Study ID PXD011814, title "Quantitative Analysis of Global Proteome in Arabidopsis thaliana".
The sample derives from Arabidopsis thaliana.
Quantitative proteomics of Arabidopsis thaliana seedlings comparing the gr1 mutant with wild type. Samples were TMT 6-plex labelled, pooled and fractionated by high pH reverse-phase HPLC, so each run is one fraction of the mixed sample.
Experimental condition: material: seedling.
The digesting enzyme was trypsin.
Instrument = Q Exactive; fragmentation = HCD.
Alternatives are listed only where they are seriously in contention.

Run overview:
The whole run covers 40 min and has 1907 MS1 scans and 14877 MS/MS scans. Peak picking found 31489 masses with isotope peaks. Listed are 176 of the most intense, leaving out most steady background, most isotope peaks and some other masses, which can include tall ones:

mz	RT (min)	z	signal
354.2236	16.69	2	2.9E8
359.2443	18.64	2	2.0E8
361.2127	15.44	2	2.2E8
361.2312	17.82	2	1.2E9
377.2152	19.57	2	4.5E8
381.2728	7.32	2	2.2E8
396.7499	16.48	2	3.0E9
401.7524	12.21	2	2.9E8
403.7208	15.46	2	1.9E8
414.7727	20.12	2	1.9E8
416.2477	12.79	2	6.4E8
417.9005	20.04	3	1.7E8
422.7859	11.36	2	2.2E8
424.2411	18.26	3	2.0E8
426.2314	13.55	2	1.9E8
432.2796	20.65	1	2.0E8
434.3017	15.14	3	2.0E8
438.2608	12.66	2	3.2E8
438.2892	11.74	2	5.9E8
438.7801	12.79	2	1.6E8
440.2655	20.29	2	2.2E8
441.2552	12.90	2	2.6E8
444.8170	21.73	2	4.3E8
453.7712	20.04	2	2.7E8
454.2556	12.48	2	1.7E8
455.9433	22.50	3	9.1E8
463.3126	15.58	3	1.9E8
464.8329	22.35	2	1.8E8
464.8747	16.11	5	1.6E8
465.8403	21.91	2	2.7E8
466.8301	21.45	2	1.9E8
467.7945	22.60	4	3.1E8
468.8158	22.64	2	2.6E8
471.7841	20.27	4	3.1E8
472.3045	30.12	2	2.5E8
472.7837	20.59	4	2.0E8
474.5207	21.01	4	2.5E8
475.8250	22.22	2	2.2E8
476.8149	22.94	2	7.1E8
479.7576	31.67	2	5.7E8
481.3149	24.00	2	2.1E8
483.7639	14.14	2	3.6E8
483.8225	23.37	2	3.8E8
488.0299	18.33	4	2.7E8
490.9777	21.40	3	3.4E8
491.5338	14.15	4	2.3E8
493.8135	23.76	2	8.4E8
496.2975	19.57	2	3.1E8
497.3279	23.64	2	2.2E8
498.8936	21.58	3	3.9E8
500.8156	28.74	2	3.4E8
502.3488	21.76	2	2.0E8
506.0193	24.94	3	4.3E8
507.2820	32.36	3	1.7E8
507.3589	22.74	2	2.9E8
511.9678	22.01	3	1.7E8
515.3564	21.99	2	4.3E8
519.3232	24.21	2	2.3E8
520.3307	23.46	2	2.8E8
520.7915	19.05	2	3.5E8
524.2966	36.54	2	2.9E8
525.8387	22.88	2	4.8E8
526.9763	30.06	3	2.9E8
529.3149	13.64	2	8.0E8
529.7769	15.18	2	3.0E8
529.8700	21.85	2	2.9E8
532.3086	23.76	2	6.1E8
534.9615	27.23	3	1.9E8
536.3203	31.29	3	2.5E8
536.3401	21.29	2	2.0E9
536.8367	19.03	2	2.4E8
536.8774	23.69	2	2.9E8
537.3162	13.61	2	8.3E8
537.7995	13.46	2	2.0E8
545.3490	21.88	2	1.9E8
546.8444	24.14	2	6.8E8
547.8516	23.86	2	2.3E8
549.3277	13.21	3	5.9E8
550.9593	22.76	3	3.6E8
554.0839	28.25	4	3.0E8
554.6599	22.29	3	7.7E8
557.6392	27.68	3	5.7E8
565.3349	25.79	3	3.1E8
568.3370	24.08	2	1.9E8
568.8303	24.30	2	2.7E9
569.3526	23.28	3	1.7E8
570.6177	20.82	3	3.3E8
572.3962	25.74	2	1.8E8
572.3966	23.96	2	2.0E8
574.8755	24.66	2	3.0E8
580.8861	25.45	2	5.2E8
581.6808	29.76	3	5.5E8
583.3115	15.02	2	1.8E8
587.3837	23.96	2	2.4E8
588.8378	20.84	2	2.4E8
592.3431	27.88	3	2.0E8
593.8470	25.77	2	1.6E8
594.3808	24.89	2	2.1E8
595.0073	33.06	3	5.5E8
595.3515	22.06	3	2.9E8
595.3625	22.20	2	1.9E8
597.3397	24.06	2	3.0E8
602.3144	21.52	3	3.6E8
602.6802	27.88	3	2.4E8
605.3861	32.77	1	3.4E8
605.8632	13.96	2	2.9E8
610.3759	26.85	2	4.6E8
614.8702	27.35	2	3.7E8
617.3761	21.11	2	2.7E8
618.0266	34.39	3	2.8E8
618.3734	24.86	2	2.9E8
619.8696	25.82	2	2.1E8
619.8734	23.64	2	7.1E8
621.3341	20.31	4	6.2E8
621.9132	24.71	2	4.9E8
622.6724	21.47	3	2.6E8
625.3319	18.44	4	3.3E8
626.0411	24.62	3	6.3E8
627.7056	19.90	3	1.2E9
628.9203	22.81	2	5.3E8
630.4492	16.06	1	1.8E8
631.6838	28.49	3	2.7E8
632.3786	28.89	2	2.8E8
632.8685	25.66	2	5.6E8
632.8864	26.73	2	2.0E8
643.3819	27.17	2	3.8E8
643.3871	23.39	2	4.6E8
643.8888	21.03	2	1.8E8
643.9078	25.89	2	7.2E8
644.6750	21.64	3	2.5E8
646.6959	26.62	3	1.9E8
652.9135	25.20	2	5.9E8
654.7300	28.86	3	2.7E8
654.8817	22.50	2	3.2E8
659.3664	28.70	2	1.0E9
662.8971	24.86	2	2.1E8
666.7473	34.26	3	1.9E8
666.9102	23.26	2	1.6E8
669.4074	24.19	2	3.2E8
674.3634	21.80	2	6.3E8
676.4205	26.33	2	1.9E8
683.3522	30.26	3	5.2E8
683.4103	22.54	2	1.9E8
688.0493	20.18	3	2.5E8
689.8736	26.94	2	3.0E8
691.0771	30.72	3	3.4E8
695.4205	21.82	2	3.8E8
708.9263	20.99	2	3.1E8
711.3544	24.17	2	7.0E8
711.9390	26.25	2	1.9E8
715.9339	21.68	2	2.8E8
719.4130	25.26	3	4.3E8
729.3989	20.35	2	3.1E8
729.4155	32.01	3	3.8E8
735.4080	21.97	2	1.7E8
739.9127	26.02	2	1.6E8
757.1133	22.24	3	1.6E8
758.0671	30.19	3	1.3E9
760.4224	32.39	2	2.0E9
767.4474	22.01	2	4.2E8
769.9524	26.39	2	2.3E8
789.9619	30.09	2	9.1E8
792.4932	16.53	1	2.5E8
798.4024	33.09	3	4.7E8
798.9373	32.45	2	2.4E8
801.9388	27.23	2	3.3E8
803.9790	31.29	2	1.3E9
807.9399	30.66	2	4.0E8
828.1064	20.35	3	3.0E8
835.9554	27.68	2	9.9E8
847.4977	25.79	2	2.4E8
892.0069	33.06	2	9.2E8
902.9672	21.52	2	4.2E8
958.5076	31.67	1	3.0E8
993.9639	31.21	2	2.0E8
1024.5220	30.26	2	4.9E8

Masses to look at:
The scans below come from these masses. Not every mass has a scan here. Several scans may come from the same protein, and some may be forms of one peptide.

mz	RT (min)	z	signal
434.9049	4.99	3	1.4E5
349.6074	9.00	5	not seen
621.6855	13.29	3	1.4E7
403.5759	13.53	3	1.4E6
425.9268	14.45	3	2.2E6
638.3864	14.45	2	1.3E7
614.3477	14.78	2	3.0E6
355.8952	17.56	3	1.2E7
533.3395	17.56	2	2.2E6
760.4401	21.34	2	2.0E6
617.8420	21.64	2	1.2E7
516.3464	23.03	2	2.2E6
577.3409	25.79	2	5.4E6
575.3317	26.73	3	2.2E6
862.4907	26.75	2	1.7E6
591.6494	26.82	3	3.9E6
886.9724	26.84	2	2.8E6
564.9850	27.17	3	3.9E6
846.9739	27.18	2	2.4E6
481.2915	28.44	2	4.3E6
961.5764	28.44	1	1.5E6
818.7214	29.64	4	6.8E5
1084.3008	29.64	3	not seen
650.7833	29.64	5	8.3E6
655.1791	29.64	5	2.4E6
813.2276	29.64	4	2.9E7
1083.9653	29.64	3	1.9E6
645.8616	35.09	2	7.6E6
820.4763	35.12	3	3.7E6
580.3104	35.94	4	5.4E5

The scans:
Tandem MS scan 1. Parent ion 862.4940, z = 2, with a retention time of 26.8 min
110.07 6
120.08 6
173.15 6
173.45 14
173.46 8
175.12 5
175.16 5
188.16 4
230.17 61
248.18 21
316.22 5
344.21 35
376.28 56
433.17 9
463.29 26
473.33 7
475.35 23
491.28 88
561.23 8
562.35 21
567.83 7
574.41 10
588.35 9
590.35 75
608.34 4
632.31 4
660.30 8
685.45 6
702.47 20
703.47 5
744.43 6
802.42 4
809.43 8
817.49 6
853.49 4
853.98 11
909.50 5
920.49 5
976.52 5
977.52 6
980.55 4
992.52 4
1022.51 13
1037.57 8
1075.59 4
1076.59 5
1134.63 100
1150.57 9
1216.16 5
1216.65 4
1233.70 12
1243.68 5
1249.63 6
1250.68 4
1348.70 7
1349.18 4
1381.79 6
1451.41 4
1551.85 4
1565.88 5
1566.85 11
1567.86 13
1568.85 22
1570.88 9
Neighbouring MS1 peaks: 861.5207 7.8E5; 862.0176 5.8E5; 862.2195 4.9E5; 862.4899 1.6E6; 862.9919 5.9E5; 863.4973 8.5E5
Sequence: (tmt)-NFVPGYN(deam)QVVK(tmt)
Chance of being right: 99%
Peak annotations: 120.08 (imm(F)) | 230.17 (whole tag) | 316.22 (a1) | 344.21 (b1) | 376.28 (y1) | 433.17 (int. PGYN(deam)) | 463.29 (a2) | 475.35 (y2) | 491.28 (b2) | 561.23 (int. PGYN(deam)Q) | 562.35 (a3) | 567.83 (y8^2+) | 574.41 (y3) | 590.35 (b3) | 660.30 (int. PGYN(deam)QV) | 685.45 (y4-NH3) | 702.47 (y4) | 744.43 (b5) | 817.49 (y5) | 853.49 (precursor-H2O^2+) | 853.98 (precursor-NH3^2+) | 980.55 (y6) | 1022.51 (b7) | 1037.57 (y7) | 1134.63 (y8) | 1150.57 (b8) | 1233.70 (y9) | 1249.63 (b9) | 1348.70 (b10)

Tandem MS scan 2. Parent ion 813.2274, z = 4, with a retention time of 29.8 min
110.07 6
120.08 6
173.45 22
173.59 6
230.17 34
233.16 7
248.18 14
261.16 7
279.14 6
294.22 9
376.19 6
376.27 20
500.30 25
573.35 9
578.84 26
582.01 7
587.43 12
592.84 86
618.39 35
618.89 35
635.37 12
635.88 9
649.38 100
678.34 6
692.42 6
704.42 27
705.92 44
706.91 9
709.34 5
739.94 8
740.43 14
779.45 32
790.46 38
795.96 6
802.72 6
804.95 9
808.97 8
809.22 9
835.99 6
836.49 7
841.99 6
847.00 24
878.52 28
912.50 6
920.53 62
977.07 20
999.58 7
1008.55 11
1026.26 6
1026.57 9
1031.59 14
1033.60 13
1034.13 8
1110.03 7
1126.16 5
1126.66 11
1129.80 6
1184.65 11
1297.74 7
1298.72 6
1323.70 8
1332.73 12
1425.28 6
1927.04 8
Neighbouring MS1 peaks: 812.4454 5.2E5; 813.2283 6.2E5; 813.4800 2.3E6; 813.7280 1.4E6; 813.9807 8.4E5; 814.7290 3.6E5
Sequence: (tmt)-K(tmt)PAEDGQLIFLTAGDK(tmt)PLYEK(tmt)
Chance of being right: 99%
Peak annotations: 120.08 (imm(F)) | 230.17 (whole tag) | 233.16 (int. IF-CO) | 261.16 (int. IF) | 294.22 (b1^2+) | 376.27 (y1) | 500.30 (b5^2+) | 587.43 (b1) | 592.84 (b7^2+) | 618.39 (y6^2+) | 618.89 (y6^2+ isotope) | 649.38 (b8^2+) | 704.42 (y8^2+) | 705.92 (b9^2+) | 739.94 (y9^2+) | 740.43 (y9^2+ isotope) | 779.45 (b10^2+) | 790.46 (y10^2+) | 808.97 (precursor-NH3^4+) | 809.22 (precursor-NH3^4+ isotope) | 835.99 (b11^2+) | 836.49 (b11^2+ isotope) | 847.00 (y11^2+) | 878.52 (y5) | 920.53 (y12^2+) | 977.07 (y13^2+) | 999.58 (b5) | 1033.60 (y14^2+) | 1126.16 (y16^2+) | 1126.66 (y16^2+ isotope) | 1184.65 (b7) | 1297.74 (b8)

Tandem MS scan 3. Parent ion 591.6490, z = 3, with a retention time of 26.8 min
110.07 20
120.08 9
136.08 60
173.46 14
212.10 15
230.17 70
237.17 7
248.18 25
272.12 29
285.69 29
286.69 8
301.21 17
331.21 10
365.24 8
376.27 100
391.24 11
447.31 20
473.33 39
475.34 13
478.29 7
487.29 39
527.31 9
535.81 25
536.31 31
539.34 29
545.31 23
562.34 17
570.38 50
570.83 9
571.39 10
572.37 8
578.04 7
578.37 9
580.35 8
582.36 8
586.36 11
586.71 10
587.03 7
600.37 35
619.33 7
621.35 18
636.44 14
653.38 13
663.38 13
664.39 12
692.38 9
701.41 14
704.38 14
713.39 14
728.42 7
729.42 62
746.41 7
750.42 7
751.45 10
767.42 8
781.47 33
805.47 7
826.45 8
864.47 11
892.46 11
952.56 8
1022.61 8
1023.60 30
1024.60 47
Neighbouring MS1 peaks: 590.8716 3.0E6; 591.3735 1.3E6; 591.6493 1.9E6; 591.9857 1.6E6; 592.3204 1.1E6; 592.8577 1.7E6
Sequence: (tmt)-AWIEYNNNYK(tmt)
Chance of being right: 99%
Peak annotations: 136.08 (imm(Y)) | 230.17 (whole tag) | 301.21 (b1) | 376.27 (y1) | 487.29 (b2) | 539.34 (y2) | 572.37 (a3) | 582.36 (b3-H2O) | 600.37 (b3) | 653.38 (y3) | 729.42 (b4) | 767.42 (y4)

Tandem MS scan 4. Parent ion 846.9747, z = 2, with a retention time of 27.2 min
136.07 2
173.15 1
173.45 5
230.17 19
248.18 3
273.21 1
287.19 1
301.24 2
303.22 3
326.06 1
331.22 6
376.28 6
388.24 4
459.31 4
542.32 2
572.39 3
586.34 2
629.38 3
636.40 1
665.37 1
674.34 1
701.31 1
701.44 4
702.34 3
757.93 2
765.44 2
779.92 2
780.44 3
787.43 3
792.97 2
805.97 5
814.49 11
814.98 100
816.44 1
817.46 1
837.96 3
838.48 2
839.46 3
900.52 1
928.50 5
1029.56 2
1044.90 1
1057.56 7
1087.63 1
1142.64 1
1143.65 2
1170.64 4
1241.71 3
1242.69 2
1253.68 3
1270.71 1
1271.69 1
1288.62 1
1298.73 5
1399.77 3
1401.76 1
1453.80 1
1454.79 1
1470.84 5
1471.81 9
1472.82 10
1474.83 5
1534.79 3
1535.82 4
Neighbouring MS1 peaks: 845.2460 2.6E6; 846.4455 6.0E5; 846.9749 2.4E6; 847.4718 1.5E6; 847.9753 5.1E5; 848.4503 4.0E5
Sequence: (tmt)-TGPGC(cam)LIELM(ox)K(tmt)
Chance of being right: 99%
Peak annotations: 230.17 (whole tag) | 303.22 (a1) | 331.22 (b1) | 376.28 (y1) | 388.24 (b2) | 459.31 (y2-CH4SO) | 542.32 (b4) | 572.39 (y3-CH4SO) | 636.40 (y3) | 701.44 (y4-CH4SO) | 702.34 (b5) | 765.44 (y4) | 814.98 (precursor-CH4SO^2+) | 837.96 (precursor-H2O^2+) | 900.52 (a7) | 928.50 (b7) | 1029.56 (a8) | 1057.56 (b8) | 1142.64 (a9) | 1143.65 (a9 isotope) | 1170.64 (b9) | 1241.71 (y9-CH4SO) | 1253.68 (b10-CH4SO) | 1298.73 (y10-CH4SO)

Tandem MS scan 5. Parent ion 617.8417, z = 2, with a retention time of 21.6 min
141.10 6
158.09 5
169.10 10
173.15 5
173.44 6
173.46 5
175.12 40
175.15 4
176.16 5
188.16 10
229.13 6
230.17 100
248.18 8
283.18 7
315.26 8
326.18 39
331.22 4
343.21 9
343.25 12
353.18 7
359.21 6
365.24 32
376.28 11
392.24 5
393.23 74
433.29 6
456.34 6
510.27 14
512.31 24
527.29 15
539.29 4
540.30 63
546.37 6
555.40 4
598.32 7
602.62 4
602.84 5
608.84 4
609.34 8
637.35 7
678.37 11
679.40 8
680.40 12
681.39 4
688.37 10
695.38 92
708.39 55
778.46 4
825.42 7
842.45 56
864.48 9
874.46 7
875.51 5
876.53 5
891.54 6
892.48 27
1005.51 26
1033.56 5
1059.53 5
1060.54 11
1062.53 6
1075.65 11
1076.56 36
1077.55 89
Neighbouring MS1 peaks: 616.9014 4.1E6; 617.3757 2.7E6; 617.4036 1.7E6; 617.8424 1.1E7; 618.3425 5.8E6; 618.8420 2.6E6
Sequence: (tmt)-YFPAPSPAR
Chance of being right: 99%
Peak annotations: 141.10 (int. PA-CO) | 158.09 (y1-NH3) | 169.10 (int. PA) | 175.12 (y1) | 229.13 (y2-NH3) | 230.17 (whole tag) | 326.18 (y3-NH3) | 343.21 (y3) | 353.18 (int. PAPS) | 365.24 (a1) | 393.23 (b1) | 510.27 (y5-NH3) | 512.31 (a2) | 527.29 (y5) | 540.30 (b2) | 598.32 (y6) | 608.84 (precursor-H2O^2+) | 637.35 (b3) | 695.38 (y7) | 708.39 (b4) | 825.42 (y8-NH3) | 842.45 (y8) | 864.48 (a6) | 874.46 (b6-H2O) | 892.48 (b6)

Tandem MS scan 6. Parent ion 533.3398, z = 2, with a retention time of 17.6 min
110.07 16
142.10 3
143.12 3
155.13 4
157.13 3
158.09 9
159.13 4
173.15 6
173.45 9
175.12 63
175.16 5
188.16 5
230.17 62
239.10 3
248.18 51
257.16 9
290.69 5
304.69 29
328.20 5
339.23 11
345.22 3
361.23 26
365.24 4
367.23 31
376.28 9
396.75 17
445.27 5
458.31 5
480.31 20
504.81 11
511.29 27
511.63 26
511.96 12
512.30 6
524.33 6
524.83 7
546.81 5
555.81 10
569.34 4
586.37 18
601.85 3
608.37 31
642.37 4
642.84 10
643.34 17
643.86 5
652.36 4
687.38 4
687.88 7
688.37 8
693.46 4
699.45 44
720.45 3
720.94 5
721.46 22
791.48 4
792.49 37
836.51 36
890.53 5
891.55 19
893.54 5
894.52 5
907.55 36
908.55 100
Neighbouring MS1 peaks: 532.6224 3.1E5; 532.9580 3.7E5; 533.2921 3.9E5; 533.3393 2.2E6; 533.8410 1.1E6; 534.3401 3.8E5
Sequence: (tmt)-HIQLAVR
Chance of being right: 90%
Other contenders: (tmt)-HLQLAVR, probability 10%
Leucine and isoleucine cannot be told apart here.
Peak annotations, assuming the first: 110.07 (imm(H)) | 158.09 (y1-NH3) | 175.12 (y1) | 230.17 (whole tag) | 257.16 (y2-NH3) | 328.20 (y3-NH3) | 339.23 (a1) | 345.22 (y3) | 361.23 (b4^2+) | 367.23 (b1) | 396.75 (b5^2+) | 458.31 (y4) | 480.31 (b2) | 524.33 (precursor-H2O^2+) | 524.83 (precursor-NH3^2+) | 569.34 (y5-NH3) | 586.37 (y5) | 608.37 (b3) | 693.46 (a4) | 699.45 (y6) | 721.46 (b4) | 792.49 (b5)

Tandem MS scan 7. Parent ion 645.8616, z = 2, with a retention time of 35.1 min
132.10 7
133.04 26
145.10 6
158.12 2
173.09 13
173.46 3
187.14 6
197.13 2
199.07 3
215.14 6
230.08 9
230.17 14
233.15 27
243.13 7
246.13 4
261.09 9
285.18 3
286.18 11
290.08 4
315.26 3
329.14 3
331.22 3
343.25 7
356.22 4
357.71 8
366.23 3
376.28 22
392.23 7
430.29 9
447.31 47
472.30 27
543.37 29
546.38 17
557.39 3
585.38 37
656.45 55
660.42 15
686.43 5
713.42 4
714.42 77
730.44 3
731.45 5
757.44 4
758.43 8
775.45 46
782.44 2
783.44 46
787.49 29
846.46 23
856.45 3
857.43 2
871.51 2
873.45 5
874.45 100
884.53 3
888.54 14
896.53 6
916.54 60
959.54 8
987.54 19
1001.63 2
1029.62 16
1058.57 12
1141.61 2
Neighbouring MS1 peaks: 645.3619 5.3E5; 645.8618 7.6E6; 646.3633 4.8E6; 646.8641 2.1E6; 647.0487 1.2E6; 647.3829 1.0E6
Sequence: (tmt)-IEIEC(cam)IATL
Chance of being right: 99%
Peak annotations: 132.10 (y1) | 133.04 (imm(C(cam))) | 215.14 (y2-H2O) | 230.17 (whole tag) | 233.15 (y2) | 286.18 (y3-H2O) | 315.26 (a1) | 343.25 (b1) | 472.30 (b2) | 557.39 (a3) | 585.38 (b3) | 686.43 (a4) | 714.42 (b4) | 846.46 (a5) | 856.45 (b5-H2O) | 874.45 (b5) | 959.54 (a6) | 987.54 (b6) | 1058.57 (b7) | 1141.61 (b8-H2O)

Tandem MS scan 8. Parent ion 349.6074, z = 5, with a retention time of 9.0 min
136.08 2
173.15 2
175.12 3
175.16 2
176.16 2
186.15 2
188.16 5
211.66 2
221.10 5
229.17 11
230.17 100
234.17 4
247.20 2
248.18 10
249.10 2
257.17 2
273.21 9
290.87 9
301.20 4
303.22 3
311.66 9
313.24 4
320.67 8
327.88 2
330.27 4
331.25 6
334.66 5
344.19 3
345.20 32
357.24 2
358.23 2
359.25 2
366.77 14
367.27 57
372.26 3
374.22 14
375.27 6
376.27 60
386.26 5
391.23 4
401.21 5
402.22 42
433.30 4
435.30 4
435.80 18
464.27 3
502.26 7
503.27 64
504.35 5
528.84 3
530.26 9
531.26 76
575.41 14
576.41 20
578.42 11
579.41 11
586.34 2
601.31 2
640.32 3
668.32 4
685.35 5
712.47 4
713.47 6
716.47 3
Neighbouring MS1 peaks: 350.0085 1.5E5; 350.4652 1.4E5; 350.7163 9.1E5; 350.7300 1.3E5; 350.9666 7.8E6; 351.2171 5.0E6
Sequence: no reliable match

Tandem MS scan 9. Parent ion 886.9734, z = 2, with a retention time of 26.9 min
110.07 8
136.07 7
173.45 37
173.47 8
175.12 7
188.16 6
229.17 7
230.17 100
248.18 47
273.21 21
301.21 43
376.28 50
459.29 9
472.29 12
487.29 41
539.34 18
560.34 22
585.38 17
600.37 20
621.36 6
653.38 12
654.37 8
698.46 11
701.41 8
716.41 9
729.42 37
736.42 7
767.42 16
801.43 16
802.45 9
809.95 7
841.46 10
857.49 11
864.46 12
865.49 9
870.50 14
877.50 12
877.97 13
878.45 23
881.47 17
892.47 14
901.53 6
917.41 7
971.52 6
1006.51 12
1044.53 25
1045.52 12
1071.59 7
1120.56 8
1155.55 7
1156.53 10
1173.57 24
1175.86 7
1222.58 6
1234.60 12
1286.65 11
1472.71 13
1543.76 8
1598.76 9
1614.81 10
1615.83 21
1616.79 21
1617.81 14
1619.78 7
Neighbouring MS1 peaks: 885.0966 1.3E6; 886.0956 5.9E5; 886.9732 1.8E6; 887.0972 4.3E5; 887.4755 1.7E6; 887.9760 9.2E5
Same neutral mass as scan 3, at another charge and at about the same time. Shared peaks include scan 3's b1, b2, b3, b4, y1, y2, y3 and y4.
Sequence: (tmt)-AWIEYNNNYK(tmt)
Chance of being right: 99%
Peak annotations: 136.07 (imm(Y)) | 230.17 (whole tag) | 273.21 (a1) | 301.21 (b1) | 376.28 (y1) | 459.29 (a2) | 487.29 (b2) | 539.34 (y2) | 600.37 (b3) | 653.38 (y3) | 729.42 (b4) | 767.42 (y4) | 877.97 (precursor-H2O^2+) | 878.45 (precursor-NH3^2+) | 881.47 (y5) | 892.47 (b5) | 1006.51 (b6) | 1044.53 (y6) | 1120.56 (b7) | 1155.55 (y7-H2O) | 1156.53 (y7-NH3) | 1173.57 (y7) | 1234.60 (b8) | 1286.65 (y8)

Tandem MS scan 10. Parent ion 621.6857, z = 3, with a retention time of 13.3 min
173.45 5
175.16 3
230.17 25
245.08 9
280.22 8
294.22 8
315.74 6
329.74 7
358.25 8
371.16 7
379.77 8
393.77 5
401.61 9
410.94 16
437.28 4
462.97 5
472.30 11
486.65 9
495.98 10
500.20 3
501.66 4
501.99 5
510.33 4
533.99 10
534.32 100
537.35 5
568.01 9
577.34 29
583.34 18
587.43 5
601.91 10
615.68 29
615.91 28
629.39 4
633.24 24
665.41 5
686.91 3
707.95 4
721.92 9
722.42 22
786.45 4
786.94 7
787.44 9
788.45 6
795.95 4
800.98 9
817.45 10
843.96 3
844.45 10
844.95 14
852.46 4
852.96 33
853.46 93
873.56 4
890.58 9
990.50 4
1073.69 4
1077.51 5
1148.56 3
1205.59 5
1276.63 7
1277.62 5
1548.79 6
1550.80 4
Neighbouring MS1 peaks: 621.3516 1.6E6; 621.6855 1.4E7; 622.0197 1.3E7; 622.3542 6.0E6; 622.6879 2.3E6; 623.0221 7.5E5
Sequence: (tmt)-K(tmt)AGASK(tmt)PSADED
Chance of being right: 99%
Peak annotations: 230.17 (whole tag) | 245.08 (y2-H2O) | 294.22 (b1^2+) | 329.74 (b2^2+) | 358.25 (b3^2+) | 371.16 (int. PSAD) | 393.77 (b4^2+) | 437.28 (b5^2+) | 500.20 (int. PSADE) | 587.43 (b1) | 615.68 (precursor-H2O^3+) | 615.91 (b6^2+) | 633.24 (y6) | 707.95 (b8^2+) | 800.98 (b10^2+) | 873.56 (b5) | 990.50 (y7) | 1148.56 (y9) | 1205.59 (y10) | 1276.63 (y11)

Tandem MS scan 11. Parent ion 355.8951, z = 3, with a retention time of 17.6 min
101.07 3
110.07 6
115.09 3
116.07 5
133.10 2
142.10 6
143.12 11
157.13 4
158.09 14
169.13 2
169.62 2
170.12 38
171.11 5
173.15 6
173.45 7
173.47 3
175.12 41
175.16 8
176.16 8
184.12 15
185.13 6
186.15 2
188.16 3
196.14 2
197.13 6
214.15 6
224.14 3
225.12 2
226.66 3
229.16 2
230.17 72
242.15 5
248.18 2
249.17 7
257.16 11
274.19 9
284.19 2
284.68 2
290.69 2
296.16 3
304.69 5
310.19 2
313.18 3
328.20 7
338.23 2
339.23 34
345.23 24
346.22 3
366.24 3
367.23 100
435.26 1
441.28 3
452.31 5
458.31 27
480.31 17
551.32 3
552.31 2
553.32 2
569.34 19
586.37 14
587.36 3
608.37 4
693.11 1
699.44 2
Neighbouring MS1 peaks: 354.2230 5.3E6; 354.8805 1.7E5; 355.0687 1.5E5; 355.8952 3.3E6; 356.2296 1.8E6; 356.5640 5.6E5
The same neutral mass as scan 6, in a different charge state and at about the same time. Recurring here: that scan's b1, b2, b3, y1, y3, y4, y5 and y6.
Sequence: (tmt)-HIQLAVR
Chance of being right: 90%
Other contenders: (tmt)-HLQLAVR, probability 10%
Leucine and isoleucine cannot be told apart here.
Peak annotations, assuming the first: 101.07 (imm(Q)) | 110.07 (imm(H)) | 143.12 (int. AV-CO) | 157.13 (int. LA-CO) | 158.09 (y1-NH3) | 171.11 (int. AV) | 175.12 (y1) | 184.12 (b1^2+) | 185.13 (int. LA) | 214.15 (int. IQ-CO) | 230.17 (whole tag) | 242.15 (int. IQ) | 257.16 (y2-NH3) | 274.19 (y2) | 284.19 (int. LAV) | 304.69 (b3^2+) | 313.18 (int. QLA) | 328.20 (y3-NH3) | 339.23 (a1) | 345.23 (y3) | 367.23 (b1) | 441.28 (y4-NH3) | 452.31 (a2) | 458.31 (y4) | 480.31 (b2) | 569.34 (y5-NH3) | 586.37 (y5) | 608.37 (b3) | 699.44 (y6)

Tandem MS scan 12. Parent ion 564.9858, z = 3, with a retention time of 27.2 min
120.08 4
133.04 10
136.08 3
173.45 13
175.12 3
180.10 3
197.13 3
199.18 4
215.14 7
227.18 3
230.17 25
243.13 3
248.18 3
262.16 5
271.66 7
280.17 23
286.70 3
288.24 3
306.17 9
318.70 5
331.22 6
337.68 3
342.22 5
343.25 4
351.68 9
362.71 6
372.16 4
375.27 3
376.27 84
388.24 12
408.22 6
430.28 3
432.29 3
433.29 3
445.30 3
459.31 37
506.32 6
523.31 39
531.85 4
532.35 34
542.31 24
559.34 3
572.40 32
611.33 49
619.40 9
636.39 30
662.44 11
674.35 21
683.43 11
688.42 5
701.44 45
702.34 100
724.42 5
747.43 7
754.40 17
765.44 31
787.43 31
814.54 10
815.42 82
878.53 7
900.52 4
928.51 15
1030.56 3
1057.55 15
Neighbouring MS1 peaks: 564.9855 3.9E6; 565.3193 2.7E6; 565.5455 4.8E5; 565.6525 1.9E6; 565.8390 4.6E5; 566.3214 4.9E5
The same neutral mass as scan 4, at another charge and at about the same time. Shared peaks include that scan's b2, b4, b5, b7, b8, y1, y3 and y4.
Sequence: (tmt)-TGPGC(cam)LIELM(ox)K(tmt)
Chance of being right: 99%
Peak annotations: 133.04 (imm(C(cam))) | 199.18 (int. LI-CO) | 215.14 (int. IE-CO) | 227.18 (int. LI) | 230.17 (whole tag) | 243.13 (int. IE) | 262.16 (y2^2+) | 286.70 (y3-CH4SO^2+) | 318.70 (y3^2+) | 331.22 (b1) | 376.27 (y1) | 388.24 (b2) | 459.31 (y2-CH4SO) | 523.31 (y2) | 542.31 (b4) | 572.40 (y3-CH4SO) | 636.39 (y3) | 674.35 (a5) | 701.44 (y4-CH4SO) | 702.34 (b5) | 747.43 (y4-H2O) | 765.44 (y4) | 787.43 (a6) | 815.42 (b6) | 878.53 (y5) | 900.52 (a7) | 928.51 (b7) | 1057.55 (b8)

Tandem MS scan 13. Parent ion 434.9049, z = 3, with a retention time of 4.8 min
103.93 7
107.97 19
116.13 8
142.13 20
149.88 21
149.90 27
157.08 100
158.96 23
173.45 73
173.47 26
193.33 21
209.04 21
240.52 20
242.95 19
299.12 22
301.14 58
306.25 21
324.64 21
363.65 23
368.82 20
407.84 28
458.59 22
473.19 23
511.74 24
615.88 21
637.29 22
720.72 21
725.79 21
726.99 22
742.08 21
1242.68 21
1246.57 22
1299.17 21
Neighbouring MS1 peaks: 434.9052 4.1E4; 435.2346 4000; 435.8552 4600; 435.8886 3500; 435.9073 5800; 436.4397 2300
Sequence: no confident match

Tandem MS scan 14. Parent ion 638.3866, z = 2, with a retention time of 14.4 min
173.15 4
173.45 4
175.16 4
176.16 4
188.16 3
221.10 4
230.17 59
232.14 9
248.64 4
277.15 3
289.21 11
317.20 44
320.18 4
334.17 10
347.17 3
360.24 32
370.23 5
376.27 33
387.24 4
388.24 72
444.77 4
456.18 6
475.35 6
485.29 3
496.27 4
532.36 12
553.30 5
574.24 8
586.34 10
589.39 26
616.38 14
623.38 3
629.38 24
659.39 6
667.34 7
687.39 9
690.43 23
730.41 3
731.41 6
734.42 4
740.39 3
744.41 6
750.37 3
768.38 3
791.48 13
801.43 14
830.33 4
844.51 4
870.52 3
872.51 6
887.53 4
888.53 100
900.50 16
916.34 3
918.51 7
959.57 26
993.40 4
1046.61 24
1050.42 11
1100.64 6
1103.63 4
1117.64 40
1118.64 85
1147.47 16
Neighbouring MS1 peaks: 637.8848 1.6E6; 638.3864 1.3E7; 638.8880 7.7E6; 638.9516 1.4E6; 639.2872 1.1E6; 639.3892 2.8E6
Sequence: (tmt)-SAPTTGGVK(tmt)
Chance of being right: 99%
Peak annotations: 230.17 (whole tag) | 289.21 (a1) | 317.20 (b1) | 360.24 (a2) | 370.23 (b2-H2O) | 376.27 (y1) | 387.24 (y6-H2O^2+) | 388.24 (b2) | 444.77 (y7^2+) | 475.35 (y2) | 485.29 (b3) | 532.36 (y3) | 586.34 (b4) | 589.39 (y4) | 629.38 (precursor-H2O^2+) | 659.39 (a5) | 687.39 (b5) | 690.43 (y5) | 744.41 (b6) | 791.48 (y6) | 801.43 (b7) | 872.51 (a8) | 888.53 (y7) | 900.50 (b8) | 959.57 (y8)

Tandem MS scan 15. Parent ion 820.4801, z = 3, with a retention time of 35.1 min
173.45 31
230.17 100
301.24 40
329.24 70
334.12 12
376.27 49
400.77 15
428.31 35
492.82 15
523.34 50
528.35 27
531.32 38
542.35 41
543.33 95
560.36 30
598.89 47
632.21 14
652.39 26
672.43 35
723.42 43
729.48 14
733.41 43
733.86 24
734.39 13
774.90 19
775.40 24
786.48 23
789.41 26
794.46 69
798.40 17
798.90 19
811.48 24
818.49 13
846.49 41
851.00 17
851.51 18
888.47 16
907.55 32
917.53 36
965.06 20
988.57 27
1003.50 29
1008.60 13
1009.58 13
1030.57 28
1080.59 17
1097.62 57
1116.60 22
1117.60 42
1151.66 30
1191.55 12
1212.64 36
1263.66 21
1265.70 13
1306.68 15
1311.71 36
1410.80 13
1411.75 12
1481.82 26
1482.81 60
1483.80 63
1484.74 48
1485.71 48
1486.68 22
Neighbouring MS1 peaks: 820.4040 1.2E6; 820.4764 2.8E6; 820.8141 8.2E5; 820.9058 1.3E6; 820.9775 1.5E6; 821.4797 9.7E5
Sequence: (tmt)-VNK(tmt)PSVIFIDEIDALATR
Chance of being right: 99%
Peak annotations: 230.17 (whole tag) | 301.24 (a1) | 329.24 (b1) | 400.77 (b3^2+) | 492.82 (b5^2+) | 531.32 (y5) | 542.35 (b6^2+) | 598.89 (b7^2+) | 672.43 (b8^2+) | 786.48 (b10^2+) | 851.00 (b11^2+) | 888.47 (y8) | 907.55 (b12^2+) | 965.06 (b13^2+) | 1003.50 (y9) | 1116.60 (y10) | 1263.66 (y11)

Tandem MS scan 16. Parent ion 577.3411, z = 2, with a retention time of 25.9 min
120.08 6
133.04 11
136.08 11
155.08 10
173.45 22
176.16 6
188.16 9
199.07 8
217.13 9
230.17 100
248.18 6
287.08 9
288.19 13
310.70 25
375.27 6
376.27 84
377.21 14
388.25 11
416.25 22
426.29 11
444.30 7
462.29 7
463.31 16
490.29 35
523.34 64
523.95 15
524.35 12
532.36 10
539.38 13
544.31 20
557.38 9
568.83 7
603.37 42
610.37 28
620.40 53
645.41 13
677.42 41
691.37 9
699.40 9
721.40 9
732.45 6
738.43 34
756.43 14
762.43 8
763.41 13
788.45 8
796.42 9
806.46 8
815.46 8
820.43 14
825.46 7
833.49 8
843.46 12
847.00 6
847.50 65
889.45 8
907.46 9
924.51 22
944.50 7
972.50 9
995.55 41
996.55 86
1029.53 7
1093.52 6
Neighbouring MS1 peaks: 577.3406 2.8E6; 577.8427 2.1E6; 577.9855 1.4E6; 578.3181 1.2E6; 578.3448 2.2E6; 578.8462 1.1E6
Sequence: not identified

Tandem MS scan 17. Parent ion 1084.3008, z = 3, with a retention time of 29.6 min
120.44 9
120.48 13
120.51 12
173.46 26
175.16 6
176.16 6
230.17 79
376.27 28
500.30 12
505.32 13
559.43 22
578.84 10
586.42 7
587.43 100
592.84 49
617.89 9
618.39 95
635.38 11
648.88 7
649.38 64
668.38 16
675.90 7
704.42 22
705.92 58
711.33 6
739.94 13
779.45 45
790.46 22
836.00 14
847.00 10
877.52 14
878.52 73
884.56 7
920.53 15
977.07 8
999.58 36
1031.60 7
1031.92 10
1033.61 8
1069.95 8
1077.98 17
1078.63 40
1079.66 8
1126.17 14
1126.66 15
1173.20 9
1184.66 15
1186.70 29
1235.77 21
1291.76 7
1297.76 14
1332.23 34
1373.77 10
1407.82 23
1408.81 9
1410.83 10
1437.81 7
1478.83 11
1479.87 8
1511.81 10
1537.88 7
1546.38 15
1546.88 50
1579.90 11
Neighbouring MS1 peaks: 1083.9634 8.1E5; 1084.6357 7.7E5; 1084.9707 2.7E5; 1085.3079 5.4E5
Sequence: (tmt)-K(tmt)PAEDGQLIFLTAGDK(tmt)PLYEK(tmt) picked at isotope +1
Chance of being right: 99%
Peak annotations: 230.17 (whole tag) | 376.27 (y1) | 500.30 (b5^2+) | 505.32 (y2) | 559.43 (a1) | 587.43 (b1) | 592.84 (b7^2+) | 618.39 (y6^2+) | 649.38 (b8^2+) | 668.38 (y3) | 675.90 (y7^2+) | 704.42 (y8^2+) | 705.92 (b9^2+) | 739.94 (y9^2+) | 779.45 (b10^2+) | 790.46 (y10^2+) | 836.00 (b11^2+) | 847.00 (y11^2+) | 877.52 (b12-H2O^2+) | 878.52 (y5) | 884.56 (b4) | 920.53 (y12^2+) | 977.07 (y13^2+) | 999.58 (b5) | 1033.61 (y14^2+) | 1077.98 (precursor-H2O^3+) | 1184.66 (b7) | 1186.70 (b16^2+) | 1235.77 (y6) | 1291.76 (b18^2+) | 1297.76 (b8) | 1332.23 (y20^2+) | 1407.82 (y8) | 1410.83 (b9) | 1437.81 (b20^2+) | 1579.90 (y10)

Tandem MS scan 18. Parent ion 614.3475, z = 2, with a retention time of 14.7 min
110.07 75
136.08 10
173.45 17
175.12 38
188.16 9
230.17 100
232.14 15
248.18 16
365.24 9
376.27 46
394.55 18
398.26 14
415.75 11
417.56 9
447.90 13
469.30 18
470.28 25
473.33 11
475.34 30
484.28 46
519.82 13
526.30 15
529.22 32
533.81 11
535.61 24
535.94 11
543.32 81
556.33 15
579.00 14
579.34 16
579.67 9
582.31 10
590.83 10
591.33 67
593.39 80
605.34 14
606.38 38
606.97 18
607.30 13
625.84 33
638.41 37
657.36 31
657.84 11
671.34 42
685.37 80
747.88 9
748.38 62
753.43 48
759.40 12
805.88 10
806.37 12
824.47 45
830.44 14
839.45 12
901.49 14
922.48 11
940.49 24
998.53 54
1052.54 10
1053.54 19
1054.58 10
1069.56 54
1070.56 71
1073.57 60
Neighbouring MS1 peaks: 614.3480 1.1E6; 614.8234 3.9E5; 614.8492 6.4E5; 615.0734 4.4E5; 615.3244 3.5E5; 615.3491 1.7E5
Sequence: (tmt)-PAASEPGTIR
Chance of being right: 99%
Peak annotations: 175.12 (y1) | 230.17 (whole tag) | 398.26 (b2) | 469.30 (b3) | 526.30 (y5-NH3) | 543.32 (y5) | 556.33 (b4) | 605.34 (precursor-H2O^2+) | 685.37 (b5) | 759.40 (y7) | 830.44 (y8) | 839.45 (b7) | 922.48 (b8-H2O) | 940.49 (b8)

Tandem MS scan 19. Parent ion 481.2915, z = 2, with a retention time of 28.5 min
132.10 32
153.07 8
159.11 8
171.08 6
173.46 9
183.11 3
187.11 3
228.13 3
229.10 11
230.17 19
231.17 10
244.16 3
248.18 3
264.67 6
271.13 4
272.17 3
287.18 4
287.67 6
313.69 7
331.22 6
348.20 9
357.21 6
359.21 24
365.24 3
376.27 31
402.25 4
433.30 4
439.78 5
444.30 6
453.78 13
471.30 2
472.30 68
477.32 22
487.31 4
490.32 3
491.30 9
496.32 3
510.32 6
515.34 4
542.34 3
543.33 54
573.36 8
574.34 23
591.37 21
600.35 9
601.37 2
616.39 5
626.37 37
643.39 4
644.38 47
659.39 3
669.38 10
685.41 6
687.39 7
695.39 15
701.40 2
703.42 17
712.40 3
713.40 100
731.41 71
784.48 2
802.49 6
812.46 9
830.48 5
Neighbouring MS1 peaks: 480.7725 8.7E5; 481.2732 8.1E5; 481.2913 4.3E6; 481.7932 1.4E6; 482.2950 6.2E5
Sequence: (tmt)-ELATSVI
Chance of being right: 99%
Peak annotations: 132.10 (y1) | 159.11 (int. SV-CO) | 187.11 (int. SV) | 230.17 (whole tag) | 231.17 (y2) | 331.22 (a1) | 359.21 (b1) | 444.30 (a2) | 472.30 (b2) | 515.34 (a3) | 543.33 (b3) | 616.39 (a4) | 626.37 (b4-H2O) | 644.38 (b4) | 703.42 (a5) | 713.40 (b5-H2O) | 731.41 (b5) | 802.49 (a6) | 812.46 (b6-H2O) | 830.48 (b6)

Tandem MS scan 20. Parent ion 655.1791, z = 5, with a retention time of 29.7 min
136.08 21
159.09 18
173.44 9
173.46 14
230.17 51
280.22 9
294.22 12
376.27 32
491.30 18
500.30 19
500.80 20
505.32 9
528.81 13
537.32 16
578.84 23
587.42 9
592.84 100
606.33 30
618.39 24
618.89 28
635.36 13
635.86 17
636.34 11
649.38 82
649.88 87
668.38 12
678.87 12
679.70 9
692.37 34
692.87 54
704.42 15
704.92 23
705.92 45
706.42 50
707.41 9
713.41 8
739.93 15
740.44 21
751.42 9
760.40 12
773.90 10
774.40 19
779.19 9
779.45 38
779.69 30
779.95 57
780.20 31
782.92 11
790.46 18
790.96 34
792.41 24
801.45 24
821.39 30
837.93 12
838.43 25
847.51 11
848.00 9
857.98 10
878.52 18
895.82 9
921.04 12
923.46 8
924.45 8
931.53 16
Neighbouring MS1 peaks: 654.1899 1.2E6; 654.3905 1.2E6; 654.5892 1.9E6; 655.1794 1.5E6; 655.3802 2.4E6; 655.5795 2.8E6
Sequence: unidentified

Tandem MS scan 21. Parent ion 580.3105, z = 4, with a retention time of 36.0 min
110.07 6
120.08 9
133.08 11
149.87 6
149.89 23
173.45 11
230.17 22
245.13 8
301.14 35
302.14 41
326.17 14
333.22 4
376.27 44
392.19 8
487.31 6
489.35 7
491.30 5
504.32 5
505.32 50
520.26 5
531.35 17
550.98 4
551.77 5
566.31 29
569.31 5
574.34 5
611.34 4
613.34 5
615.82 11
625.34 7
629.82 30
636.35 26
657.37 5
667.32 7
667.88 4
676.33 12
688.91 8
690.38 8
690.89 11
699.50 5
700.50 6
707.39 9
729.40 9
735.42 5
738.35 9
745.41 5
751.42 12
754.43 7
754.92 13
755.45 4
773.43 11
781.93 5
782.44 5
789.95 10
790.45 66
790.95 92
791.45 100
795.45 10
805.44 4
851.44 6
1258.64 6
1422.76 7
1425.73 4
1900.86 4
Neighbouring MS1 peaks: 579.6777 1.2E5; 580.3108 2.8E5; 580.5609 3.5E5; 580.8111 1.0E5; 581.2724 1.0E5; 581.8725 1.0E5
Sequence: no reliable match

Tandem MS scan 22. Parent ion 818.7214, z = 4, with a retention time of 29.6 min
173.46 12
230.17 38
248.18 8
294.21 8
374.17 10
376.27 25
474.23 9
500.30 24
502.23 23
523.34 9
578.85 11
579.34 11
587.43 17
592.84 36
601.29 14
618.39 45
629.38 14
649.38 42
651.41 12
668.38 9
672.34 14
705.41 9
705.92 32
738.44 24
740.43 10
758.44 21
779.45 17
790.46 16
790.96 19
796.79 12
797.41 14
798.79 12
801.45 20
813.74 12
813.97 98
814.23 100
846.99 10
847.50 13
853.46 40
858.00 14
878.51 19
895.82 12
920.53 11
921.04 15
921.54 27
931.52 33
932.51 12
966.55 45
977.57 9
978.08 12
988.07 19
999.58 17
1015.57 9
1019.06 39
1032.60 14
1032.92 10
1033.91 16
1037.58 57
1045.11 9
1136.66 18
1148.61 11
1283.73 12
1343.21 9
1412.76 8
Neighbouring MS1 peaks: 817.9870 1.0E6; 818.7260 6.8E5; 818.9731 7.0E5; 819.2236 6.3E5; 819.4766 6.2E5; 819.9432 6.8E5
Relative to scan 2, this peptide measures about 21.98 Da heavier. Shared peaks include scan 2's b5^2+, b7^2+, b8^2+, b9^2+, b10^2+, y1, y5 and y6^2+. Moved by the same mass, divided by the ion's charge: that scan's y10^2+ to 801.45, y11^2+ to 858.00, y12^2+ to 931.52, y13^2+ to 988.07.
Sequence: (tmt)-K(tmt)PAEDGQLIFLTAGDK(tmt)PLYEK(tmt) with a sodium ion in place of a proton (+21.982 Da); the site is not settled
Chance of being right: 90%
Peak annotations: 230.17 (whole tag) | 294.21 (b1^2+) | 376.27 (y1) | 500.30 (b5^2+) | 587.43 (b1) | 592.84 (b7^2+) | 618.39 (y6^2+) | 649.38 (b8^2+) | 668.38 (y3) | 705.41 (int. D(na)K(tmt)PL) | 705.92 (b9^2+) | 758.44 (y16^3+) | 779.45 (b10^2+) | 796.79 (y17^3+) | 798.79 (b16^3+) | 801.45 (y10^2+) | 814.23 (precursor-H2O^4+) | 858.00 (y11^2+) | 878.51 (y5) | 895.82 (y20^3+) | 931.52 (y12^2+) | 988.07 (y13^2+) | 999.58 (b5) | 1019.06 (b15^2+) | 1343.21 (y20^2+) | 1412.76 (y8-NH3)

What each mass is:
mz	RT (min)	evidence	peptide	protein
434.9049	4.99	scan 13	no label	-
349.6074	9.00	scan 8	no label	-
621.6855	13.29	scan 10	(tmt)-K(tmt)AGASK(tmt)PSADED	At3g20670
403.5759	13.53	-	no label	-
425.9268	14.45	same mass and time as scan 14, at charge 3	(tmt)-SAPTTGGVK(tmt)	HTR4 (or a close relative)
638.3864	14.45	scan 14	(tmt)-SAPTTGGVK(tmt)	HTR4 (or a close relative)
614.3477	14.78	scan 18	(tmt)-PAASEPGTIR	NDK1
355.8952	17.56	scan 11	(tmt)-HIQLAVR	At3g20670 (or a close relative)
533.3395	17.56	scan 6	(tmt)-HIQLAVR	At3g20670 (or a close relative)
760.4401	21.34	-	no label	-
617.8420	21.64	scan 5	(tmt)-YFPAPSPAR	RIDA
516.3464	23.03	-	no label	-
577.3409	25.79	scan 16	no label	-
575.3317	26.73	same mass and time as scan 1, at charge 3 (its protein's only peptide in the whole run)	(tmt)-NFVPGYN(deam)QVVK(tmt)	FDH1 (rests on one peptide)
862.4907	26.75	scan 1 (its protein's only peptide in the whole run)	(tmt)-NFVPGYN(deam)QVVK(tmt)	FDH1 (rests on one peptide)
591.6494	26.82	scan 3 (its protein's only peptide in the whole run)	(tmt)-AWIEYNNNYK(tmt)	At1g53070 (rests on one peptide)
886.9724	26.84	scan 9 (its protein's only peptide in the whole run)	(tmt)-AWIEYNNNYK(tmt)	At1g53070 (rests on one peptide)
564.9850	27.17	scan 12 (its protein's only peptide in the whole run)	(tmt)-TGPGC(cam)LIELM(ox)K(tmt)	LAP2 (rests on one peptide)
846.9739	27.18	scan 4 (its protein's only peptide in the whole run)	(tmt)-TGPGC(cam)LIELM(ox)K(tmt)	LAP2 (rests on one peptide)
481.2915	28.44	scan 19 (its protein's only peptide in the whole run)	(tmt)-ELATSVI	At5g08180 (rests on one peptide)
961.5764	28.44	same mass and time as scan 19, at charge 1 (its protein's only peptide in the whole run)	(tmt)-ELATSVI	At5g08180 (rests on one peptide)
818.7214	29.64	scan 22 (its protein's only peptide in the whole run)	(tmt)-K(tmt)PAEDGQLIFLTAGDK(tmt)PLYEK(tmt) with a sodium ion in place of a proton (+21.982 Da); the site is not settled	GLYR2 (rests on one peptide)
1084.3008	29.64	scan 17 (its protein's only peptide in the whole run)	(tmt)-K(tmt)PAEDGQLIFLTAGDK(tmt)PLYEK(tmt) picked at isotope +1	GLYR2 (rests on one peptide)
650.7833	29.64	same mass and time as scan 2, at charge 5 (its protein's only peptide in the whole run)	(tmt)-K(tmt)PAEDGQLIFLTAGDK(tmt)PLYEK(tmt)	GLYR2 (rests on one peptide)
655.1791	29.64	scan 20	no label	-
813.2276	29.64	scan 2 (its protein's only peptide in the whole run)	(tmt)-K(tmt)PAEDGQLIFLTAGDK(tmt)PLYEK(tmt)	GLYR2 (rests on one peptide)
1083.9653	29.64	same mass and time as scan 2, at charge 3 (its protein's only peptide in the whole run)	(tmt)-K(tmt)PAEDGQLIFLTAGDK(tmt)PLYEK(tmt)	GLYR2 (rests on one peptide)
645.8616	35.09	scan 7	(tmt)-IEIEC(cam)IATL	RIDA
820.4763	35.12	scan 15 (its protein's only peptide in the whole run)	(tmt)-VNK(tmt)PSVIFIDEIDALATR	FTSHI1 (rests on one peptide)
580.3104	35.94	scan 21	no label	-

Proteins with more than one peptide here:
- Scans 5 and 7: 2 peptides of Reactive Intermediate Deaminase A, chloroplastic (RIDA, Q94JQ4). These scans cover residues 157-165 and 179-187 of its 187 residues.
- Scans 6, 10 and 11: 2 peptides of Probable histone H2A.2 (At3g20670, Q9LHQ5). These scans cover residues 84-90 and 121-132 of its 132 residues. 1 of the peptides could also come from a close relative.